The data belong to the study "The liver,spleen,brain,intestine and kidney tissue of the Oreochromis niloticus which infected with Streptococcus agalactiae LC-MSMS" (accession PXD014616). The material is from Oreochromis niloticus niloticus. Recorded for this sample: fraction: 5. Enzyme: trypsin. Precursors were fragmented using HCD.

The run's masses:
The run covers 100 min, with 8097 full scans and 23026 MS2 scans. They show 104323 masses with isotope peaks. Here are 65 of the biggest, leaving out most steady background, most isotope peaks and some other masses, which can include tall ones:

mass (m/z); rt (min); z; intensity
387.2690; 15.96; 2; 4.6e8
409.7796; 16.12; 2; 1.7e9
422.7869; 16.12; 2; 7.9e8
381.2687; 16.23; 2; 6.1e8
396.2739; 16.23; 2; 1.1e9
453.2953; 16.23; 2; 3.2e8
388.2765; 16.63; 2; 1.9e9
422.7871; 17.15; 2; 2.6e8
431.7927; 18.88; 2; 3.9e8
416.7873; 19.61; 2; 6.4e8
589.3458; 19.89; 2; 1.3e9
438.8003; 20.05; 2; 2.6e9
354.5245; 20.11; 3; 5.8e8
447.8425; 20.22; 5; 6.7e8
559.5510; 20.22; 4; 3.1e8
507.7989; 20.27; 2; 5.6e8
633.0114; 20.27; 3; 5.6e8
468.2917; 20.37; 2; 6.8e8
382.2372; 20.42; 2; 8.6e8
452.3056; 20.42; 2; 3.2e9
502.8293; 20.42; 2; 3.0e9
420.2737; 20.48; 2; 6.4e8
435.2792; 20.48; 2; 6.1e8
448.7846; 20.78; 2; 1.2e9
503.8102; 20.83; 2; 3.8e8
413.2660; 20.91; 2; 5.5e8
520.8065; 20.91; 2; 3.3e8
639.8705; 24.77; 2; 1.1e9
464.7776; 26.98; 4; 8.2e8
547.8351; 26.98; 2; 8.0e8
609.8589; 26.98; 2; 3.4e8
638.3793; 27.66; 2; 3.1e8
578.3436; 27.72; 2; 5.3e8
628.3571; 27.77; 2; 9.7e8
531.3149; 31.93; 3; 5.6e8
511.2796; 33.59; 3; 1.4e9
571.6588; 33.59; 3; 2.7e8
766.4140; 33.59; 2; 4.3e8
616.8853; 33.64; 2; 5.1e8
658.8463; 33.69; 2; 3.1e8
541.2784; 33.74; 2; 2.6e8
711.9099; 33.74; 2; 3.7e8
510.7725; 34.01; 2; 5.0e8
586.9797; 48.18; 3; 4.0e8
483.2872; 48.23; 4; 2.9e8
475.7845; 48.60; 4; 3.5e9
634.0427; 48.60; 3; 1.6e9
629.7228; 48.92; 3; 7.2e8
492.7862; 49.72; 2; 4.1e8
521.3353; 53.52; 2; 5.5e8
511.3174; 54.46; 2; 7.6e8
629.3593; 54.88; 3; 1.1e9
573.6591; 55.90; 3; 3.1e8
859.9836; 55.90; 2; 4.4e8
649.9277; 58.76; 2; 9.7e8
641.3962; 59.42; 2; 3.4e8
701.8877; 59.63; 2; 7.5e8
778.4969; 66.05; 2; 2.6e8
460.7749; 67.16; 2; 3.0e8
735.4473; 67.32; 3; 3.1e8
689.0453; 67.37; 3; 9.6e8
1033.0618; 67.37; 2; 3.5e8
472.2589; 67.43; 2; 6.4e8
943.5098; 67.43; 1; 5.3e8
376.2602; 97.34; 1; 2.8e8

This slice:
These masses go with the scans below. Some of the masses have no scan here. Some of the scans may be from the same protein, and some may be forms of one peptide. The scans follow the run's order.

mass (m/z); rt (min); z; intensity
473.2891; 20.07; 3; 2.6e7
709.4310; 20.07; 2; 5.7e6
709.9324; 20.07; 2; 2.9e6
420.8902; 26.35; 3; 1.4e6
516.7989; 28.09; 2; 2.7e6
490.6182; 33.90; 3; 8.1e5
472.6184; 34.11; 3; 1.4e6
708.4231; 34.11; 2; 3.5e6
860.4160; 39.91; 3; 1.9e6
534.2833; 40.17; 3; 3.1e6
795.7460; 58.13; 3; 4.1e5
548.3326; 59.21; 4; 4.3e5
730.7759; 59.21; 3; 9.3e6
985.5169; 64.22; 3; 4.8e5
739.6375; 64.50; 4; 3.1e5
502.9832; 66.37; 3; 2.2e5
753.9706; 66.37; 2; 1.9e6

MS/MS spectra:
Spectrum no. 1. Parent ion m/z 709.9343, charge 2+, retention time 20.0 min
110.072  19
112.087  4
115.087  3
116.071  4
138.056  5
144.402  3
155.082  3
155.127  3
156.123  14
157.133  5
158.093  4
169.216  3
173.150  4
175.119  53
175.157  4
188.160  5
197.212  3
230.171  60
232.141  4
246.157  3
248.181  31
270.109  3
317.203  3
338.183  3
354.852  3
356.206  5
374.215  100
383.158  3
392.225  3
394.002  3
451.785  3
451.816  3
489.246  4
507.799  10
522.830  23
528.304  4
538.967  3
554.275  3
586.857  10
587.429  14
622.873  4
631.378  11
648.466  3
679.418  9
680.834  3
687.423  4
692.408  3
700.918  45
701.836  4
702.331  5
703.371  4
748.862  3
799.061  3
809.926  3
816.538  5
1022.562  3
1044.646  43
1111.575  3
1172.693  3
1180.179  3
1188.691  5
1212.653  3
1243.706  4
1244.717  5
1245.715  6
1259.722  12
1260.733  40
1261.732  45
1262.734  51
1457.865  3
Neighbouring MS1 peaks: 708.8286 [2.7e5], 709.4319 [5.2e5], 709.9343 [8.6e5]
Assignment: [TMT6plex]-K[TMT6plex]QTIDQAR selected as M+1
How sure: very strong, 99%
Labelled peaks: 112.087 is immonium R-17 | 158.093 is y(1)-17 | 175.119 is y(1) | 230.171 is cleaved tag | 246.157 is y(2) | 356.206 is y(3)-18 | 374.215 is y(3) | 489.246 is y(4) | 522.830 is b(5)^2+ | 586.857 is b(6)^2+ | 587.429 is b(1) | 700.918 is prec-17^2+ | 703.371 is y(6) | 816.538 is b(3) | 1044.646 is b(5)

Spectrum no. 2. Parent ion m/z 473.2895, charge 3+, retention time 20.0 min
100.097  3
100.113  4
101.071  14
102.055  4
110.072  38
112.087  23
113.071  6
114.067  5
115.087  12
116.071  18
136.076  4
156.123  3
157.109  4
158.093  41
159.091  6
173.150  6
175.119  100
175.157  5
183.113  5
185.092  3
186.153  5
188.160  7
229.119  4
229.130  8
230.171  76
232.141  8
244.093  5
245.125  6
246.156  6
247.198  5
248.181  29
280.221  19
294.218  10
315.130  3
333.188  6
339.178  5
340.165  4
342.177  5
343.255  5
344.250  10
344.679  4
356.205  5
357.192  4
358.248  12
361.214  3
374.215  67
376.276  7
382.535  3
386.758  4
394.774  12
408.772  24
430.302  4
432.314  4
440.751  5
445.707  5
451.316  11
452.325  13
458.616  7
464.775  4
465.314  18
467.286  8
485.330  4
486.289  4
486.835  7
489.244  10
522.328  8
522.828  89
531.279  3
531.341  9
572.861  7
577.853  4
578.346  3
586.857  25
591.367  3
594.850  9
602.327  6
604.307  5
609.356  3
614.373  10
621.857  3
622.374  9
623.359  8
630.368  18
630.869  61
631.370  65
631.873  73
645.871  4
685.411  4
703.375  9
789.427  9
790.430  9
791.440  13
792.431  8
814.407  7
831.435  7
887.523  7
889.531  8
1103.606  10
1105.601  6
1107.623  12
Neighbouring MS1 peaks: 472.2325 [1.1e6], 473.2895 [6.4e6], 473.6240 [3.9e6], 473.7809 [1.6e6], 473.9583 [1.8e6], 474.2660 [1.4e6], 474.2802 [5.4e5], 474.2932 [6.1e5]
Assignment: [TMT6plex]-K[TMT6plex]QTIDQAR
How sure: very strong, 99%
Labelled peaks: 101.071 is immonium Q | 112.087 is immonium R-17 | 157.109 is y(1)-18 | 158.093 is y(1)-17 | 175.119 is y(1) | 229.130 is y(2)-17 | 230.171 is cleaved tag | 245.125 is y(4)^2+ | 246.156 is y(2) | 294.218 is b(1)^2+ | 315.130 is int. DQA | 356.205 is y(3)-18 | 357.192 is y(3)-17 | 358.248 is b(2)^2+ | 374.215 is y(3) | 408.772 is b(3)^2+ | 465.314 is b(4)^2+ | 467.286 is prec-18^3+ | 489.244 is y(4) | 522.828 is b(5)^2+ | 577.853 is b(6)-18^2+ | 578.346 is b(6)-17^2+ | 586.857 is b(6)^2+ | 602.327 is y(5) | 622.374 is b(7)^2+ | 703.375 is y(6) | 814.407 is y(7)-17 | 831.435 is y(7)

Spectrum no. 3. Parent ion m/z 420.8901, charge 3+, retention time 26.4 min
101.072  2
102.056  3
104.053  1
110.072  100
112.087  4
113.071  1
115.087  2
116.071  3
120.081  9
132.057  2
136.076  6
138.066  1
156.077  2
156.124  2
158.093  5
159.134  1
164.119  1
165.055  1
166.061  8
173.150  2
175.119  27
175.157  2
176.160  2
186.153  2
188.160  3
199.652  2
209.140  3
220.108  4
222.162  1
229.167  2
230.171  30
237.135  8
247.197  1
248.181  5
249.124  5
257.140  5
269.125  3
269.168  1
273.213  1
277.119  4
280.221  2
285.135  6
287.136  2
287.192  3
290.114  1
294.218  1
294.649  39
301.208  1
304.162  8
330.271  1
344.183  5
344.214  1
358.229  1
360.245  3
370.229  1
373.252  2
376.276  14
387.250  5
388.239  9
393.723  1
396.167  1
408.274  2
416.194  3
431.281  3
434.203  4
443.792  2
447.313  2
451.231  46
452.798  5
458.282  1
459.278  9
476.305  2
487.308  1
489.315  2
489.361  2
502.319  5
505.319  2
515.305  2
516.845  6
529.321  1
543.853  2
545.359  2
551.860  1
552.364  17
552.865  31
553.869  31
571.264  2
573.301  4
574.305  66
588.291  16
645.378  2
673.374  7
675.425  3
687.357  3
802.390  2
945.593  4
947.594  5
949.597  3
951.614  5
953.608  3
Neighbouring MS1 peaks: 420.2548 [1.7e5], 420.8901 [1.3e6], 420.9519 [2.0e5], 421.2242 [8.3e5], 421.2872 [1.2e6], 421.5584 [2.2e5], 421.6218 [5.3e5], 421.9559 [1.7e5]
Assignment: [TMT6plex]-GTADVHFER
How sure: very strong, 99%
Labelled peaks: 102.056 is immonium E | 110.072 is immonium H | 112.087 is immonium R-17 | 120.081 is immonium F | 158.093 is y(1)-17 | 175.119 is y(1) | 209.140 is int. VH-28 | 230.171 is cleaved tag | 237.135 is int. VH | 249.124 is int. FE-28 | 257.140 is int. HF-28 | 277.119 is int. FE | 285.135 is int. HF | 287.136 is y(2)-17 | 287.192 is b(1) | 294.649 is y(4)^2+ | 304.162 is y(2) | 344.183 is y(5)^2+ | 360.245 is a(2) | 370.229 is b(2)-18 | 388.239 is b(2) | 431.281 is a(3) | 434.203 is y(3)-17 | 451.231 is y(3) | 459.278 is b(3) | 571.264 is y(4)-17 | 574.305 is b(4) | 588.291 is y(4) | 645.378 is a(5) | 673.374 is b(5) | 687.357 is y(5) | 802.390 is y(6)

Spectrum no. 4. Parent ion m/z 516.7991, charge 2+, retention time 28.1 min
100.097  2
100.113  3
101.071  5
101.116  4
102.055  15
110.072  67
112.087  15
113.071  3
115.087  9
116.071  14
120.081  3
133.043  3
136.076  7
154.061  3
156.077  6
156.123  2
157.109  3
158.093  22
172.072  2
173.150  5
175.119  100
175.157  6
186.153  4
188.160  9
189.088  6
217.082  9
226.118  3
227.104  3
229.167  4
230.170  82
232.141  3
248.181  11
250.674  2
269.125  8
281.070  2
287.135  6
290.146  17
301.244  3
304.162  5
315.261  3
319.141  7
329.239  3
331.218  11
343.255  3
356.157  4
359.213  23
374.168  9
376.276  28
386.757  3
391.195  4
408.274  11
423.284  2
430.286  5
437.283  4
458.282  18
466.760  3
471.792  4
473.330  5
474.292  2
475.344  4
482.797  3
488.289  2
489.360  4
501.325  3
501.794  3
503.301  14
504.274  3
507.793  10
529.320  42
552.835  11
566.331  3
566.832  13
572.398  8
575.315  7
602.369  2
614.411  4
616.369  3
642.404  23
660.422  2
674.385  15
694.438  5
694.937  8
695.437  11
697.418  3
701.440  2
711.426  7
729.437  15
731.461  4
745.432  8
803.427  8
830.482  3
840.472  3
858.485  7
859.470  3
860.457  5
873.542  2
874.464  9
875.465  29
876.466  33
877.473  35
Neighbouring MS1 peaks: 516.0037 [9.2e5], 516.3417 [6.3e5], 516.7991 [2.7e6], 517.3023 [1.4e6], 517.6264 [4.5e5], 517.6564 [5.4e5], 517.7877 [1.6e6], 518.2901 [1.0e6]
Assignment: [TMT6plex]-EVALSER
How sure: very strong, 99%
Labelled peaks: 102.055 is immonium E | 112.087 is immonium R-17 | 157.109 is y(1)-18 | 158.093 is y(1)-17 | 175.119 is y(1) | 230.170 is cleaved tag | 287.135 is y(2)-17 | 304.162 is y(2) | 331.218 is a(1) | 359.213 is b(1) | 374.168 is y(3)-17 | 391.195 is y(3) | 430.286 is a(2) | 458.282 is b(2) | 501.325 is a(3) | 504.274 is y(4) | 507.793 is prec-18^2+ | 529.320 is b(3) | 575.315 is y(5) | 614.411 is a(4) | 642.404 is b(4) | 674.385 is y(6) | 701.440 is a(5) | 711.426 is b(5)-18 | 729.437 is b(5) | 830.482 is a(6) | 840.472 is b(6)-18 | 858.485 is b(6)

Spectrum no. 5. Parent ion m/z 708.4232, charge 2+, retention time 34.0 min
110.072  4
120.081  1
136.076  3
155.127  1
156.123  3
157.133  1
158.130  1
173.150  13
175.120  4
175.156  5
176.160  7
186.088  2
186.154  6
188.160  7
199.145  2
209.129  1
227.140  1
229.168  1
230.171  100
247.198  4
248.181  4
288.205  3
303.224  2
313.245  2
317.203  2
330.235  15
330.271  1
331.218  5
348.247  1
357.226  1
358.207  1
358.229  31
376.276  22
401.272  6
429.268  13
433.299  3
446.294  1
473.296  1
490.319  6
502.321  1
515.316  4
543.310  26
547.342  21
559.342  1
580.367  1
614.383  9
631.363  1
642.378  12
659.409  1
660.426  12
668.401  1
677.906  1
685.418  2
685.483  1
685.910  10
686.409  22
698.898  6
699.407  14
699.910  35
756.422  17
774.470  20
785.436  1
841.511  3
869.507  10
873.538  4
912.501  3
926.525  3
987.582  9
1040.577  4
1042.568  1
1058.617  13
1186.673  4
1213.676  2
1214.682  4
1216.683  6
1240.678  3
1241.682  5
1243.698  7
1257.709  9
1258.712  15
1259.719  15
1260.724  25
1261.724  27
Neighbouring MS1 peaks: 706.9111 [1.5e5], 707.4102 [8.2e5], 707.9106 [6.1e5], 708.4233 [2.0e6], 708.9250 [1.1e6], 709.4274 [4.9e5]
Assignment: [TMT6plex]-QANVNLGNK[TMT6plex]
How sure: very strong, 99%
Labelled peaks: 186.088 is int. AN | 230.171 is cleaved tag | 330.235 is a(1) | 358.229 is b(1) | 376.276 is y(1) | 401.272 is a(2) | 429.268 is b(2) | 473.296 is y(2)-17 | 490.319 is y(2) | 515.316 is a(3) | 543.310 is b(3) | 547.342 is y(3) | 614.383 is a(4) | 642.378 is b(4) | 660.426 is y(4) | 699.910 is prec-17^2+ | 756.422 is b(5) | 774.470 is y(5) | 841.511 is a(6) | 869.507 is b(6) | 873.538 is y(6) | 926.525 is b(7) | 987.582 is y(7) | 1040.577 is b(8) | 1058.617 is y(8)

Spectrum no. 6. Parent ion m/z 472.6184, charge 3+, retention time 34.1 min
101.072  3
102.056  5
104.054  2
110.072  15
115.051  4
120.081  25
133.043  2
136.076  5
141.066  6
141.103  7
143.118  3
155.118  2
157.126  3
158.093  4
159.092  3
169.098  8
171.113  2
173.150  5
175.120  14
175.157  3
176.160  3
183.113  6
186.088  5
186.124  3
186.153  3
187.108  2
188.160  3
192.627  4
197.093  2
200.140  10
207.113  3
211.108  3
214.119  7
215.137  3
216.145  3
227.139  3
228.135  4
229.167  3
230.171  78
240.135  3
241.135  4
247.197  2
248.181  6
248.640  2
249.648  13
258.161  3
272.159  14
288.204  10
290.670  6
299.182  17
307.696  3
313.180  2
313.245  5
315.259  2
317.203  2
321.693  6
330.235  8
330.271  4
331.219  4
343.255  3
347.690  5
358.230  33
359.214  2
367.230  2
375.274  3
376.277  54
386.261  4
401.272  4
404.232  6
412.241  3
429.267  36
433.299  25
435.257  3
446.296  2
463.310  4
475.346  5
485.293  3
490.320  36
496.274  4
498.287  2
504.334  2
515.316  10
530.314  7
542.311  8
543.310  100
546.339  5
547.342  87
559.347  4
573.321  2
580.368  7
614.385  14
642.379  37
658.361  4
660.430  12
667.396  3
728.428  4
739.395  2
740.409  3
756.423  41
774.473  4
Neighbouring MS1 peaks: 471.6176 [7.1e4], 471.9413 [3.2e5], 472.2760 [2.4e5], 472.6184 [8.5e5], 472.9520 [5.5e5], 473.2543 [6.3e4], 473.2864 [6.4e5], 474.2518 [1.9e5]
The same neutral mass as scan 5, in a different charge state and at about the same time. Recurring here: that scan's b(3), b(4), b(5), y(1), y(2), y(3), y(4) and y(5).
Assignment: [TMT6plex]-QANVNLGNK[TMT6plex]
How sure: very strong, 99%
Labelled peaks: 101.072 is immonium Q | 143.118 is int. LG-28 | 158.093 is int. AN-28 | 171.113 is int. LG | 186.088 is int. AN | 186.124 is int. NV-28 | 200.140 is int. NL-28 | 214.119 is int. NV | 228.135 is int. NL | 230.171 is cleaved tag | 330.235 is a(1) | 358.230 is b(1) | 376.277 is y(1) | 401.272 is a(2) | 412.241 is b(2)-17 | 429.267 is b(2) | 490.320 is y(2) | 515.316 is a(3) | 530.314 is y(3)-17 | 543.310 is b(3) | 547.342 is y(3) | 614.385 is a(4) | 642.379 is b(4) | 660.430 is y(4) | 728.428 is a(5) | 739.395 is b(5)-17 | 756.423 is b(5) | 774.473 is y(5)

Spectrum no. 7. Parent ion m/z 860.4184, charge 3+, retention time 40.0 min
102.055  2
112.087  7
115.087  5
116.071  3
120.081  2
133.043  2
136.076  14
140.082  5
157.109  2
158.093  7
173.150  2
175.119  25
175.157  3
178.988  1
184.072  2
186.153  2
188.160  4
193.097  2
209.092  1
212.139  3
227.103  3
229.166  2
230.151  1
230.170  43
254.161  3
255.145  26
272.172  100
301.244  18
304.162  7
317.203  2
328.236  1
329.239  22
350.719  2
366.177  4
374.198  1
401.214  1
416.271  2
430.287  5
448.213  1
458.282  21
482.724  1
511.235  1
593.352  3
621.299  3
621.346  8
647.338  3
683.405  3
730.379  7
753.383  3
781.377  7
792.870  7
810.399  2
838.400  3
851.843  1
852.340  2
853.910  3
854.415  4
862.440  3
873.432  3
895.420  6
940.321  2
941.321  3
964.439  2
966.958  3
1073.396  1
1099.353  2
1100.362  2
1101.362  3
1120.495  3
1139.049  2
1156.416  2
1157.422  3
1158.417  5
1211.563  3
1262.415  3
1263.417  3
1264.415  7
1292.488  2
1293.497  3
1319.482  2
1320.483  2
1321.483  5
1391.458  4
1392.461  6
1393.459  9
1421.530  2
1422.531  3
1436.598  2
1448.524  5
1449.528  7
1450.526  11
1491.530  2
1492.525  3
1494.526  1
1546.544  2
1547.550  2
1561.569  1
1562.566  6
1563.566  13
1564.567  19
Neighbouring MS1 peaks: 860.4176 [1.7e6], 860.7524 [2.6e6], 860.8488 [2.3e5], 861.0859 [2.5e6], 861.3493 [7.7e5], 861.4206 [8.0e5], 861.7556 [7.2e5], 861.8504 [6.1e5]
Assignment: [TMT6plex]-SVQRPAQFGGSDC[Carbamidomethyl]SPELTEER
How sure: strong, 90%
Labelled peaks: 102.055 is immonium E | 112.087 is immonium R-17 | 120.081 is immonium F | 133.043 is immonium C(cam) | 157.109 is y(1)-18 | 158.093 is y(1)-17 | 175.119 is y(1) | 230.170 is cleaved tag | 304.162 is y(2) | 317.203 is b(1) | 350.719 is b(4)^2+ | 416.271 is b(2) | 647.338 is y(5) | 683.405 is b(4)-17 | 730.379 is b(12)^2+ | 810.399 is b(13)^2+ | 853.910 is b(14)^2+ | 854.415 is prec-18^3+ | 873.432 is y(7) | 966.958 is b(16)^2+ | 1120.495 is y(9) | 1436.598 is y(13)

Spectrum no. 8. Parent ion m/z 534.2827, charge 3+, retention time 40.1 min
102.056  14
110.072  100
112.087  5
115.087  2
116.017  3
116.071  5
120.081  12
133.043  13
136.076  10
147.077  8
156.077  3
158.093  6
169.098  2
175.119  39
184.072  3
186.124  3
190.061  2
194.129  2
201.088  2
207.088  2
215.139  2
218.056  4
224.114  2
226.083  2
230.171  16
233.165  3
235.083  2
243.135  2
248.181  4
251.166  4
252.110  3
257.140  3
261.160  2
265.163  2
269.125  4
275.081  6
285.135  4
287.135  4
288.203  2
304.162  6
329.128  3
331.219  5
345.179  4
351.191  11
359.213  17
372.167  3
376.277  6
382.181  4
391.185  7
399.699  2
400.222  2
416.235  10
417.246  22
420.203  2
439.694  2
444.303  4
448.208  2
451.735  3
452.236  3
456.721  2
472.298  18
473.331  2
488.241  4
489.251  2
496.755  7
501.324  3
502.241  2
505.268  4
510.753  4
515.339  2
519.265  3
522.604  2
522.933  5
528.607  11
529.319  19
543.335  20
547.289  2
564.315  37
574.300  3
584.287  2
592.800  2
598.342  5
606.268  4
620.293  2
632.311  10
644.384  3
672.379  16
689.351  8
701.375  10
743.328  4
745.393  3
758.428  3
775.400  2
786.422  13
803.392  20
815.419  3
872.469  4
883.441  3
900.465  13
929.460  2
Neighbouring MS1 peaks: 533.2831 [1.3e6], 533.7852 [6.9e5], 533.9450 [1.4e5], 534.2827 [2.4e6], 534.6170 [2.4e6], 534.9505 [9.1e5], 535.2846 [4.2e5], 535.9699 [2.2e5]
Assignment: [TMT6plex]-ELAENNHFLER
How sure: very strong, 99%
Labelled peaks: 102.056 is immonium E | 110.072 is immonium H | 112.087 is immonium R-17 | 120.081 is immonium F | 158.093 is y(1)-17 | 175.119 is y(1) | 201.088 is int. AE | 215.139 is int. LE-28 | 224.114 is int. NH-28 | 230.171 is cleaved tag | 233.165 is int. FL-28 | 243.135 is int. LE | 252.110 is int. NH | 257.140 is int. HF-28 | 261.160 is int. FL | 285.135 is int. HF | 287.135 is y(2)-17 | 304.162 is y(2) | 331.219 is a(1) | 351.191 is y(5)^2+ | 359.213 is b(1) | 399.699 is y(6)-17^2+ | 400.222 is y(3)-17 | 417.246 is y(3) | 444.303 is a(2) | 456.721 is y(7)-17^2+ | 472.298 is b(2) | 510.753 is b(7)-17^2+ | 515.339 is a(3) | 519.265 is b(7)^2+ | 528.607 is prec-17^3+ | 543.335 is b(3) | 547.289 is y(4)-17 | 564.315 is y(4) | 584.287 is b(8)-17^2+ | 592.800 is b(8)^2+ | 644.384 is a(4) | 672.379 is b(4) | 701.375 is y(5) | 758.428 is a(5) | 786.422 is b(5) | 815.419 is y(6) | 872.469 is a(6) | 883.441 is b(6)-17 | 900.465 is b(6) | 929.460 is y(7)

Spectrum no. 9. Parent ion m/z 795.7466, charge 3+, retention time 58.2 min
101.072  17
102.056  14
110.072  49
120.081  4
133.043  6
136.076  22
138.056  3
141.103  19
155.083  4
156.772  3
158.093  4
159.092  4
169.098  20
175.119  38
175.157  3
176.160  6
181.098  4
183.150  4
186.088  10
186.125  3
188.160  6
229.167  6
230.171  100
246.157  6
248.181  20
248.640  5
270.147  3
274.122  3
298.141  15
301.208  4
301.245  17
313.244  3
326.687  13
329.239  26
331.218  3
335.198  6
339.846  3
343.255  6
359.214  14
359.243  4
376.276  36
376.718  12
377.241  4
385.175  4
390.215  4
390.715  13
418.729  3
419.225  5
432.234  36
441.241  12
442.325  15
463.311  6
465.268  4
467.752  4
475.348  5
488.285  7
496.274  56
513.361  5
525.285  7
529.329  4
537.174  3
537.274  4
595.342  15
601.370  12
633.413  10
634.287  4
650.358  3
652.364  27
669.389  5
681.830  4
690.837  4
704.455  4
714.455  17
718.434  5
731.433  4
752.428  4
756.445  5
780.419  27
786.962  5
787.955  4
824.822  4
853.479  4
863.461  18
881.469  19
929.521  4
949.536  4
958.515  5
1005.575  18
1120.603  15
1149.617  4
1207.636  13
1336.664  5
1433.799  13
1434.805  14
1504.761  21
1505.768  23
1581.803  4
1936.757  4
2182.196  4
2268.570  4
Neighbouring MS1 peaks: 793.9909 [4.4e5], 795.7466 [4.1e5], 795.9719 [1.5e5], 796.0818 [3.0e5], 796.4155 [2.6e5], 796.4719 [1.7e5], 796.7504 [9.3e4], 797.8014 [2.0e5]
Assignment: [TMT6plex]-EHVGQTPAESDYQLLEIAR
How sure: very strong, 99%
Labelled peaks: 101.072 is immonium Q | 102.056 is immonium E | 110.072 is immonium H | 136.076 is immonium Y | 141.103 is int. PA-28 | 158.093 is y(1)-17 | 169.098 is int. PA | 175.119 is y(1) | 186.088 is int. GQ | 230.171 is cleaved tag | 246.157 is y(2) | 248.640 is b(2)^2+ | 270.147 is int. TPA | 298.141 is int. PAE | 326.687 is b(4)^2+ | 331.218 is a(1) | 359.214 is b(1) | 359.243 is y(3) | 385.175 is int. PAES | 390.715 is b(5)^2+ | 432.234 is b(6)-18^2+ | 441.241 is b(6)^2+ | 488.285 is y(4) | 496.274 is b(2) | 525.285 is b(8)^2+ | 595.342 is b(3) | 601.370 is y(5) | 652.364 is b(4) | 681.830 is b(11)-18^2+ | 690.837 is b(11)^2+ | 714.455 is y(6) | 752.428 is a(5) | 780.419 is b(5) | 853.479 is a(6) | 863.461 is b(6)-18 | 881.469 is b(6) | 1005.575 is y(8) | 1120.603 is y(9) | 1207.636 is y(10) | 1504.761 is y(13) | 1505.768 is y(13) M+1

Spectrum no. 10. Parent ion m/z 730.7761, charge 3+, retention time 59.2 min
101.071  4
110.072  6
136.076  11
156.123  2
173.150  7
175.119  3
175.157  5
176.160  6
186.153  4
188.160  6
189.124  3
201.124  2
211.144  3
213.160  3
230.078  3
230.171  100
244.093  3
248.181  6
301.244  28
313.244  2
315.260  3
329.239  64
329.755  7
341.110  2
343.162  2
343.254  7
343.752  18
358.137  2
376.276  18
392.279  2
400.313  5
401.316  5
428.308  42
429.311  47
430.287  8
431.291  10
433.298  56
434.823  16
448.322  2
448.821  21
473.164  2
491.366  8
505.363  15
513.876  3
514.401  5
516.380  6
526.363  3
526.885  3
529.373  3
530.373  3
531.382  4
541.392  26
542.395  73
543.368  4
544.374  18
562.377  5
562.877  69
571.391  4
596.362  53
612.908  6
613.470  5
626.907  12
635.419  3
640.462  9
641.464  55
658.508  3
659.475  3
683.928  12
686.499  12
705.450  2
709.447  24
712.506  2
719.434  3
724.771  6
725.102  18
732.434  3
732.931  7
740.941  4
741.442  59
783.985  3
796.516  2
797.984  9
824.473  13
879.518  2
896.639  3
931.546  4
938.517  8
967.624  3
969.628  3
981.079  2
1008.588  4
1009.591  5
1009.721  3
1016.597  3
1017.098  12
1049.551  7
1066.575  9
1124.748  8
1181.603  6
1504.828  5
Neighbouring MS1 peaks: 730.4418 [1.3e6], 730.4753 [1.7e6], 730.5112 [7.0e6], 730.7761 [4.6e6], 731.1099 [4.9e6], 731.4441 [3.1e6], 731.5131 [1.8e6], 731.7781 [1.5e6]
Assignment: [TMT6plex]-VK[TMT6plex]PLLDQNDLYGK[TMT6plex]
How sure: very strong, 99%
Labelled peaks: 101.071 is immonium Q | 136.076 is immonium Y | 211.144 is int. PL | 230.078 is int. ND | 230.171 is cleaved tag | 244.093 is int. DQ | 301.244 is a(1) | 329.239 is b(1) | 343.162 is int. NDL | 343.752 is b(2)^2+ | 358.137 is int. DQN | 376.276 is y(1) | 392.279 is b(3)^2+ | 433.298 is y(2) | 448.821 is b(4)^2+ | 473.164 is int. DQND | 505.363 is b(5)^2+ | 562.877 is b(6)^2+ | 596.362 is y(3) | 626.907 is b(7)^2+ | 658.508 is a(2) | 683.928 is b(8)^2+ | 686.499 is b(2) | 709.447 is y(4) | 724.771 is prec-18^3+ | 725.102 is prec-17^3+ | 732.434 is b(9)-18^2+ | 732.931 is b(9)-17^2+ | 741.442 is b(9)^2+ | 797.984 is b(10)^2+ | 824.473 is y(5) | 879.518 is b(11)^2+ | 896.639 is b(4) | 931.546 is y(12)^2+ | 938.517 is y(6) | 1009.721 is b(5) | 1049.551 is y(7)-17 | 1066.575 is y(7) | 1124.748 is b(6) | 1181.603 is y(8) | 1504.828 is y(11)

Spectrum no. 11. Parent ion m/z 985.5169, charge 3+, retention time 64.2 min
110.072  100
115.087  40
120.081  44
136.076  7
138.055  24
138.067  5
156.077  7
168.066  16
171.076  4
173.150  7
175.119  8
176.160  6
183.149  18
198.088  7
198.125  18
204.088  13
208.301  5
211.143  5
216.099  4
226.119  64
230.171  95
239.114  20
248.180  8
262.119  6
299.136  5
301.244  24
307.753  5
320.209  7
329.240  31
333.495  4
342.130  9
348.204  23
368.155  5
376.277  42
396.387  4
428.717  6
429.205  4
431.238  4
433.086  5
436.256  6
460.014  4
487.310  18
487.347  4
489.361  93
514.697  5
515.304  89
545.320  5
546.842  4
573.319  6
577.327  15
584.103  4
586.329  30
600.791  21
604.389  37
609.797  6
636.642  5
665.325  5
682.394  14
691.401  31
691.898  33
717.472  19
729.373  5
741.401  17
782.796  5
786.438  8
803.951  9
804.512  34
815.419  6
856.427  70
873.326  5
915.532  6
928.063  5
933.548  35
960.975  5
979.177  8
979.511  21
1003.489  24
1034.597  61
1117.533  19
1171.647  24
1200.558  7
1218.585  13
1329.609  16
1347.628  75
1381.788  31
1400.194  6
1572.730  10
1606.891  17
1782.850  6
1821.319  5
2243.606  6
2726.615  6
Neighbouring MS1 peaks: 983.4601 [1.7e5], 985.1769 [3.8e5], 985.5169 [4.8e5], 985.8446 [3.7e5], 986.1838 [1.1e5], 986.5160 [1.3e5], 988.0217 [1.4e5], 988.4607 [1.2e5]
Assignment: [TMT6plex]-VGEPEDFNTEPQPLHTESIDLK[TMT6plex] selected as M+1
How sure: very strong, 99%
Labelled peaks: 110.072 is immonium H | 120.081 is immonium F | 183.149 is int. PL-28 | 198.088 is int. NT-18 | 198.125 is int. PQ-28 | 211.143 is int. PL | 216.099 is int. NT | 226.119 is int. PQ | 230.171 is cleaved tag | 239.114 is int. HT | 262.119 is int. FN | 301.244 is a(1) | 329.240 is b(1) | 342.130 is int. PED | 348.204 is int. PLH | 368.155 is int. HTE | 376.277 is y(1) | 436.256 is int. PQPL | 487.310 is a(3) | 489.361 is y(2) | 515.304 is b(3) | 573.319 is int. PQPLH | 577.327 is y(8)-18^2+ | 586.329 is y(8)^2+ | 604.389 is y(3) | 665.325 is int. PLHTES | 682.394 is y(10)-18^2+ | 691.401 is y(10)^2+ | 691.898 is y(10)^2+ M+1 | 717.472 is y(4) | 741.401 is b(5) | 803.951 is y(12)^2+ | 804.512 is y(5) | 856.427 is b(6) | 915.532 is y(6)-18 | 933.548 is y(6) | 979.177 is prec-18^3+ | 979.511 is prec-17^3+ | 1003.489 is b(7) | 1034.597 is y(7) | 1117.533 is b(8) | 1171.647 is y(8) | 1200.558 is b(9)-18 | 1218.585 is b(9) | 1329.609 is b(10)-18 | 1347.628 is b(10) | 1381.788 is y(10) | 1572.730 is b(12) | 1606.891 is y(12)

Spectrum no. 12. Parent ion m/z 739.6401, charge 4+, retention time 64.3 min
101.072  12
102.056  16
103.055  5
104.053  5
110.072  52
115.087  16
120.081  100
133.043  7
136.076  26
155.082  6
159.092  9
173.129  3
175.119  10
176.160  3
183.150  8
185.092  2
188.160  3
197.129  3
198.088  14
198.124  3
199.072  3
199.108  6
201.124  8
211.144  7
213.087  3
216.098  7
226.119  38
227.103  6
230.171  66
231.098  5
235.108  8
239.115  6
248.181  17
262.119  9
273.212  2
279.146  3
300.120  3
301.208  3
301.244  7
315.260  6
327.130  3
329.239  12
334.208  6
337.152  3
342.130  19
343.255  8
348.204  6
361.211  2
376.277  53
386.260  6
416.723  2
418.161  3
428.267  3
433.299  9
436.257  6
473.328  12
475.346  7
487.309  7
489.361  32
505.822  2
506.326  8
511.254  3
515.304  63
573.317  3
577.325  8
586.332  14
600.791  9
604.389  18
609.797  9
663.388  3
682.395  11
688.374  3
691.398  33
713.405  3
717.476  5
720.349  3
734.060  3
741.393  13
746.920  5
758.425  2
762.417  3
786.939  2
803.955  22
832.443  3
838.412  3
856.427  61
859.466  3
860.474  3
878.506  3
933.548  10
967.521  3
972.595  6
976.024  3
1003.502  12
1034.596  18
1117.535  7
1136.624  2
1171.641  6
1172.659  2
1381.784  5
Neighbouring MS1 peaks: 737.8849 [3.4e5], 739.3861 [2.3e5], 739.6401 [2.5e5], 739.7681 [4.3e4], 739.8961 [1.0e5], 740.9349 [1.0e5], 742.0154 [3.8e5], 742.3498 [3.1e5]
Assignment: [TMT6plex]-VGEPEDFNTEPQPLHTESIDLK[TMT6plex] selected as M+2
How sure: very strong, 99%
Labelled peaks: 101.072 is immonium Q | 102.056 is immonium E | 110.072 is immonium H | 120.081 is immonium F | 173.129 is int. SI-28 | 183.150 is int. PL-28 | 198.088 is int. NT-18 | 198.124 is int. PQ-28 | 199.108 is int. EP-28 | 201.124 is int. SI | 211.144 is int. PL | 213.087 is int. TE-18 | 216.098 is int. NT | 226.119 is int. PQ | 227.103 is int. EP | 230.171 is cleaved tag | 231.098 is int. TE | 239.115 is int. HT | 262.119 is int. FN | 301.244 is a(1) | 329.239 is b(1) | 342.130 is int. PED | 348.204 is int. PLH | 376.277 is y(1) | 386.260 is b(2) | 436.257 is int. PQPL | 487.309 is a(3) | 489.361 is y(2) | 515.304 is b(3) | 573.317 is int. PQPLH | 577.325 is y(8)-18^2+ | 586.332 is y(8)^2+ | 604.389 is y(3) | 682.395 is y(10)-18^2+ | 691.398 is y(10)^2+ | 713.405 is a(5) | 717.476 is y(4) | 741.393 is b(5) | 746.920 is y(11)-17^2+ | 803.955 is y(12)^2+ | 838.412 is b(6)-18 | 856.427 is b(6) | 859.466 is y(13)-18^2+ | 933.548 is y(6) | 976.024 is y(15)^2+ | 1003.502 is b(7) | 1034.596 is y(7) | 1117.535 is b(8) | 1381.784 is y(10)

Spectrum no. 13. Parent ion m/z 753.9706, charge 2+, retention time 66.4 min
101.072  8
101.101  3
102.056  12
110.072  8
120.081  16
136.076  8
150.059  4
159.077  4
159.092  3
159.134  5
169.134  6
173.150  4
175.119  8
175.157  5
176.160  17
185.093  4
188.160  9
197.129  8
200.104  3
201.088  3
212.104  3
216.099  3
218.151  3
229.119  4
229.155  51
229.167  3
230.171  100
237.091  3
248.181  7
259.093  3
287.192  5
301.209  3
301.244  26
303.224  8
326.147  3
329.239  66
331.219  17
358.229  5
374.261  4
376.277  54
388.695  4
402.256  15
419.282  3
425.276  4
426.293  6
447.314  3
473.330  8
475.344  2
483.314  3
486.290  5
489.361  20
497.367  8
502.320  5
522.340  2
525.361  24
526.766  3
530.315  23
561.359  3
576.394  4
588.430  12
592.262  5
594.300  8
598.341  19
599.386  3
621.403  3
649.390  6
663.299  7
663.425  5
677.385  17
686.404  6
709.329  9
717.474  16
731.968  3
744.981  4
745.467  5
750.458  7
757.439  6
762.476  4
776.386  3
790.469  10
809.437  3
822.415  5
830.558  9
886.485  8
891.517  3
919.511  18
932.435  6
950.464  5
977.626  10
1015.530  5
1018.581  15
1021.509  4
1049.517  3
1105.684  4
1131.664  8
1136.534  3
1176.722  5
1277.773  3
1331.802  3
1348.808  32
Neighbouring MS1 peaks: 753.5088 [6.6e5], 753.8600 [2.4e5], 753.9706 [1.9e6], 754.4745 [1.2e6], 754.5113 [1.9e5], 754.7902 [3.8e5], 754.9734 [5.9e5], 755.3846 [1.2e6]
Assignment: [TMT6plex]-TAQFIEVIK[TMT6plex]
How sure: very strong, 99%
Labelled peaks: 101.072 is immonium Q | 102.056 is immonium E | 120.081 is immonium F | 230.171 is cleaved tag | 303.224 is a(1) | 331.219 is b(1) | 374.261 is a(2) | 376.277 is y(1) | 402.256 is b(2) | 489.361 is y(2) | 502.320 is a(3) | 530.315 is b(3) | 588.430 is y(3) | 649.390 is a(4) | 677.385 is b(4) | 717.474 is y(4) | 762.476 is a(5) | 790.469 is b(5) | 830.558 is y(5) | 891.517 is a(6) | 919.511 is b(6) | 977.626 is y(6) | 1018.581 is b(7) | 1105.684 is y(7) | 1131.664 is b(8) | 1176.722 is y(8)

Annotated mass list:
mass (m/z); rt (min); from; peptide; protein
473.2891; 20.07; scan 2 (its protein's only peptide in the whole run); [TMT6plex]-K[TMT6plex]QTIDQAR; TMX1 (rests on one peptide)
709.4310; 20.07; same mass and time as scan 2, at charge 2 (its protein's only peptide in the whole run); [TMT6plex]-K[TMT6plex]QTIDQAR; TMX1 (rests on one peptide)
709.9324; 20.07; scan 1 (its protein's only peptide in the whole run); [TMT6plex]-K[TMT6plex]QTIDQAR selected as M+1; TMX1 (rests on one peptide)
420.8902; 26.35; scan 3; [TMT6plex]-GTADVHFER; alyref
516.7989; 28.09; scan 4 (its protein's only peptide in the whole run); [TMT6plex]-EVALSER; NOL6 (rests on one peptide)
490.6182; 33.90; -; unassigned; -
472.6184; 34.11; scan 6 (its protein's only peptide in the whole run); [TMT6plex]-QANVNLGNK[TMT6plex]; ANK1 (rests on one peptide)
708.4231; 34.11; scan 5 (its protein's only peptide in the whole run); [TMT6plex]-QANVNLGNK[TMT6plex]; ANK1 (rests on one peptide)
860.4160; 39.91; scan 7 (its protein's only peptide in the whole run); [TMT6plex]-SVQRPAQFGGSDC[Carbamidomethyl]SPELTEER; c6.2 (rests on one peptide)
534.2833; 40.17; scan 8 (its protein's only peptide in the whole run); [TMT6plex]-ELAENNHFLER; TBK1 (rests on one peptide)
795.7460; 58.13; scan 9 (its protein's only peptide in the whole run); [TMT6plex]-EHVGQTPAESDYQLLEIAR; FARP1 (rests on one peptide)
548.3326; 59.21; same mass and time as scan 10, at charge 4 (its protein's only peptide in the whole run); [TMT6plex]-VK[TMT6plex]PLLDQNDLYGK[TMT6plex]; SF3A3 (rests on one peptide)
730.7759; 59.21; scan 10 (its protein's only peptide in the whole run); [TMT6plex]-VK[TMT6plex]PLLDQNDLYGK[TMT6plex]; SF3A3 (rests on one peptide)
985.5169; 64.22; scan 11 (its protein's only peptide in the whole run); [TMT6plex]-VGEPEDFNTEPQPLHTESIDLK[TMT6plex] selected as M+1; c6.2 (rests on one peptide)
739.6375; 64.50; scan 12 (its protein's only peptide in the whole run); [TMT6plex]-VGEPEDFNTEPQPLHTESIDLK[TMT6plex] selected as M+2; c6.2 (rests on one peptide)
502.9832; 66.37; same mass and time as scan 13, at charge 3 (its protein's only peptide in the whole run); [TMT6plex]-TAQFIEVIK[TMT6plex]; pmt (rests on one peptide)
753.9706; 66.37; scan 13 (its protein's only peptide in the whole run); [TMT6plex]-TAQFIEVIK[TMT6plex]; pmt (rests on one peptide)

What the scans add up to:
- Scans 7, 11 and 12: 2 peptides of Complement component 6, duplicate 1 (c6.2, A0A669DWC4). These scans cover residues 190-210 and 328-349 of its 1019 residues.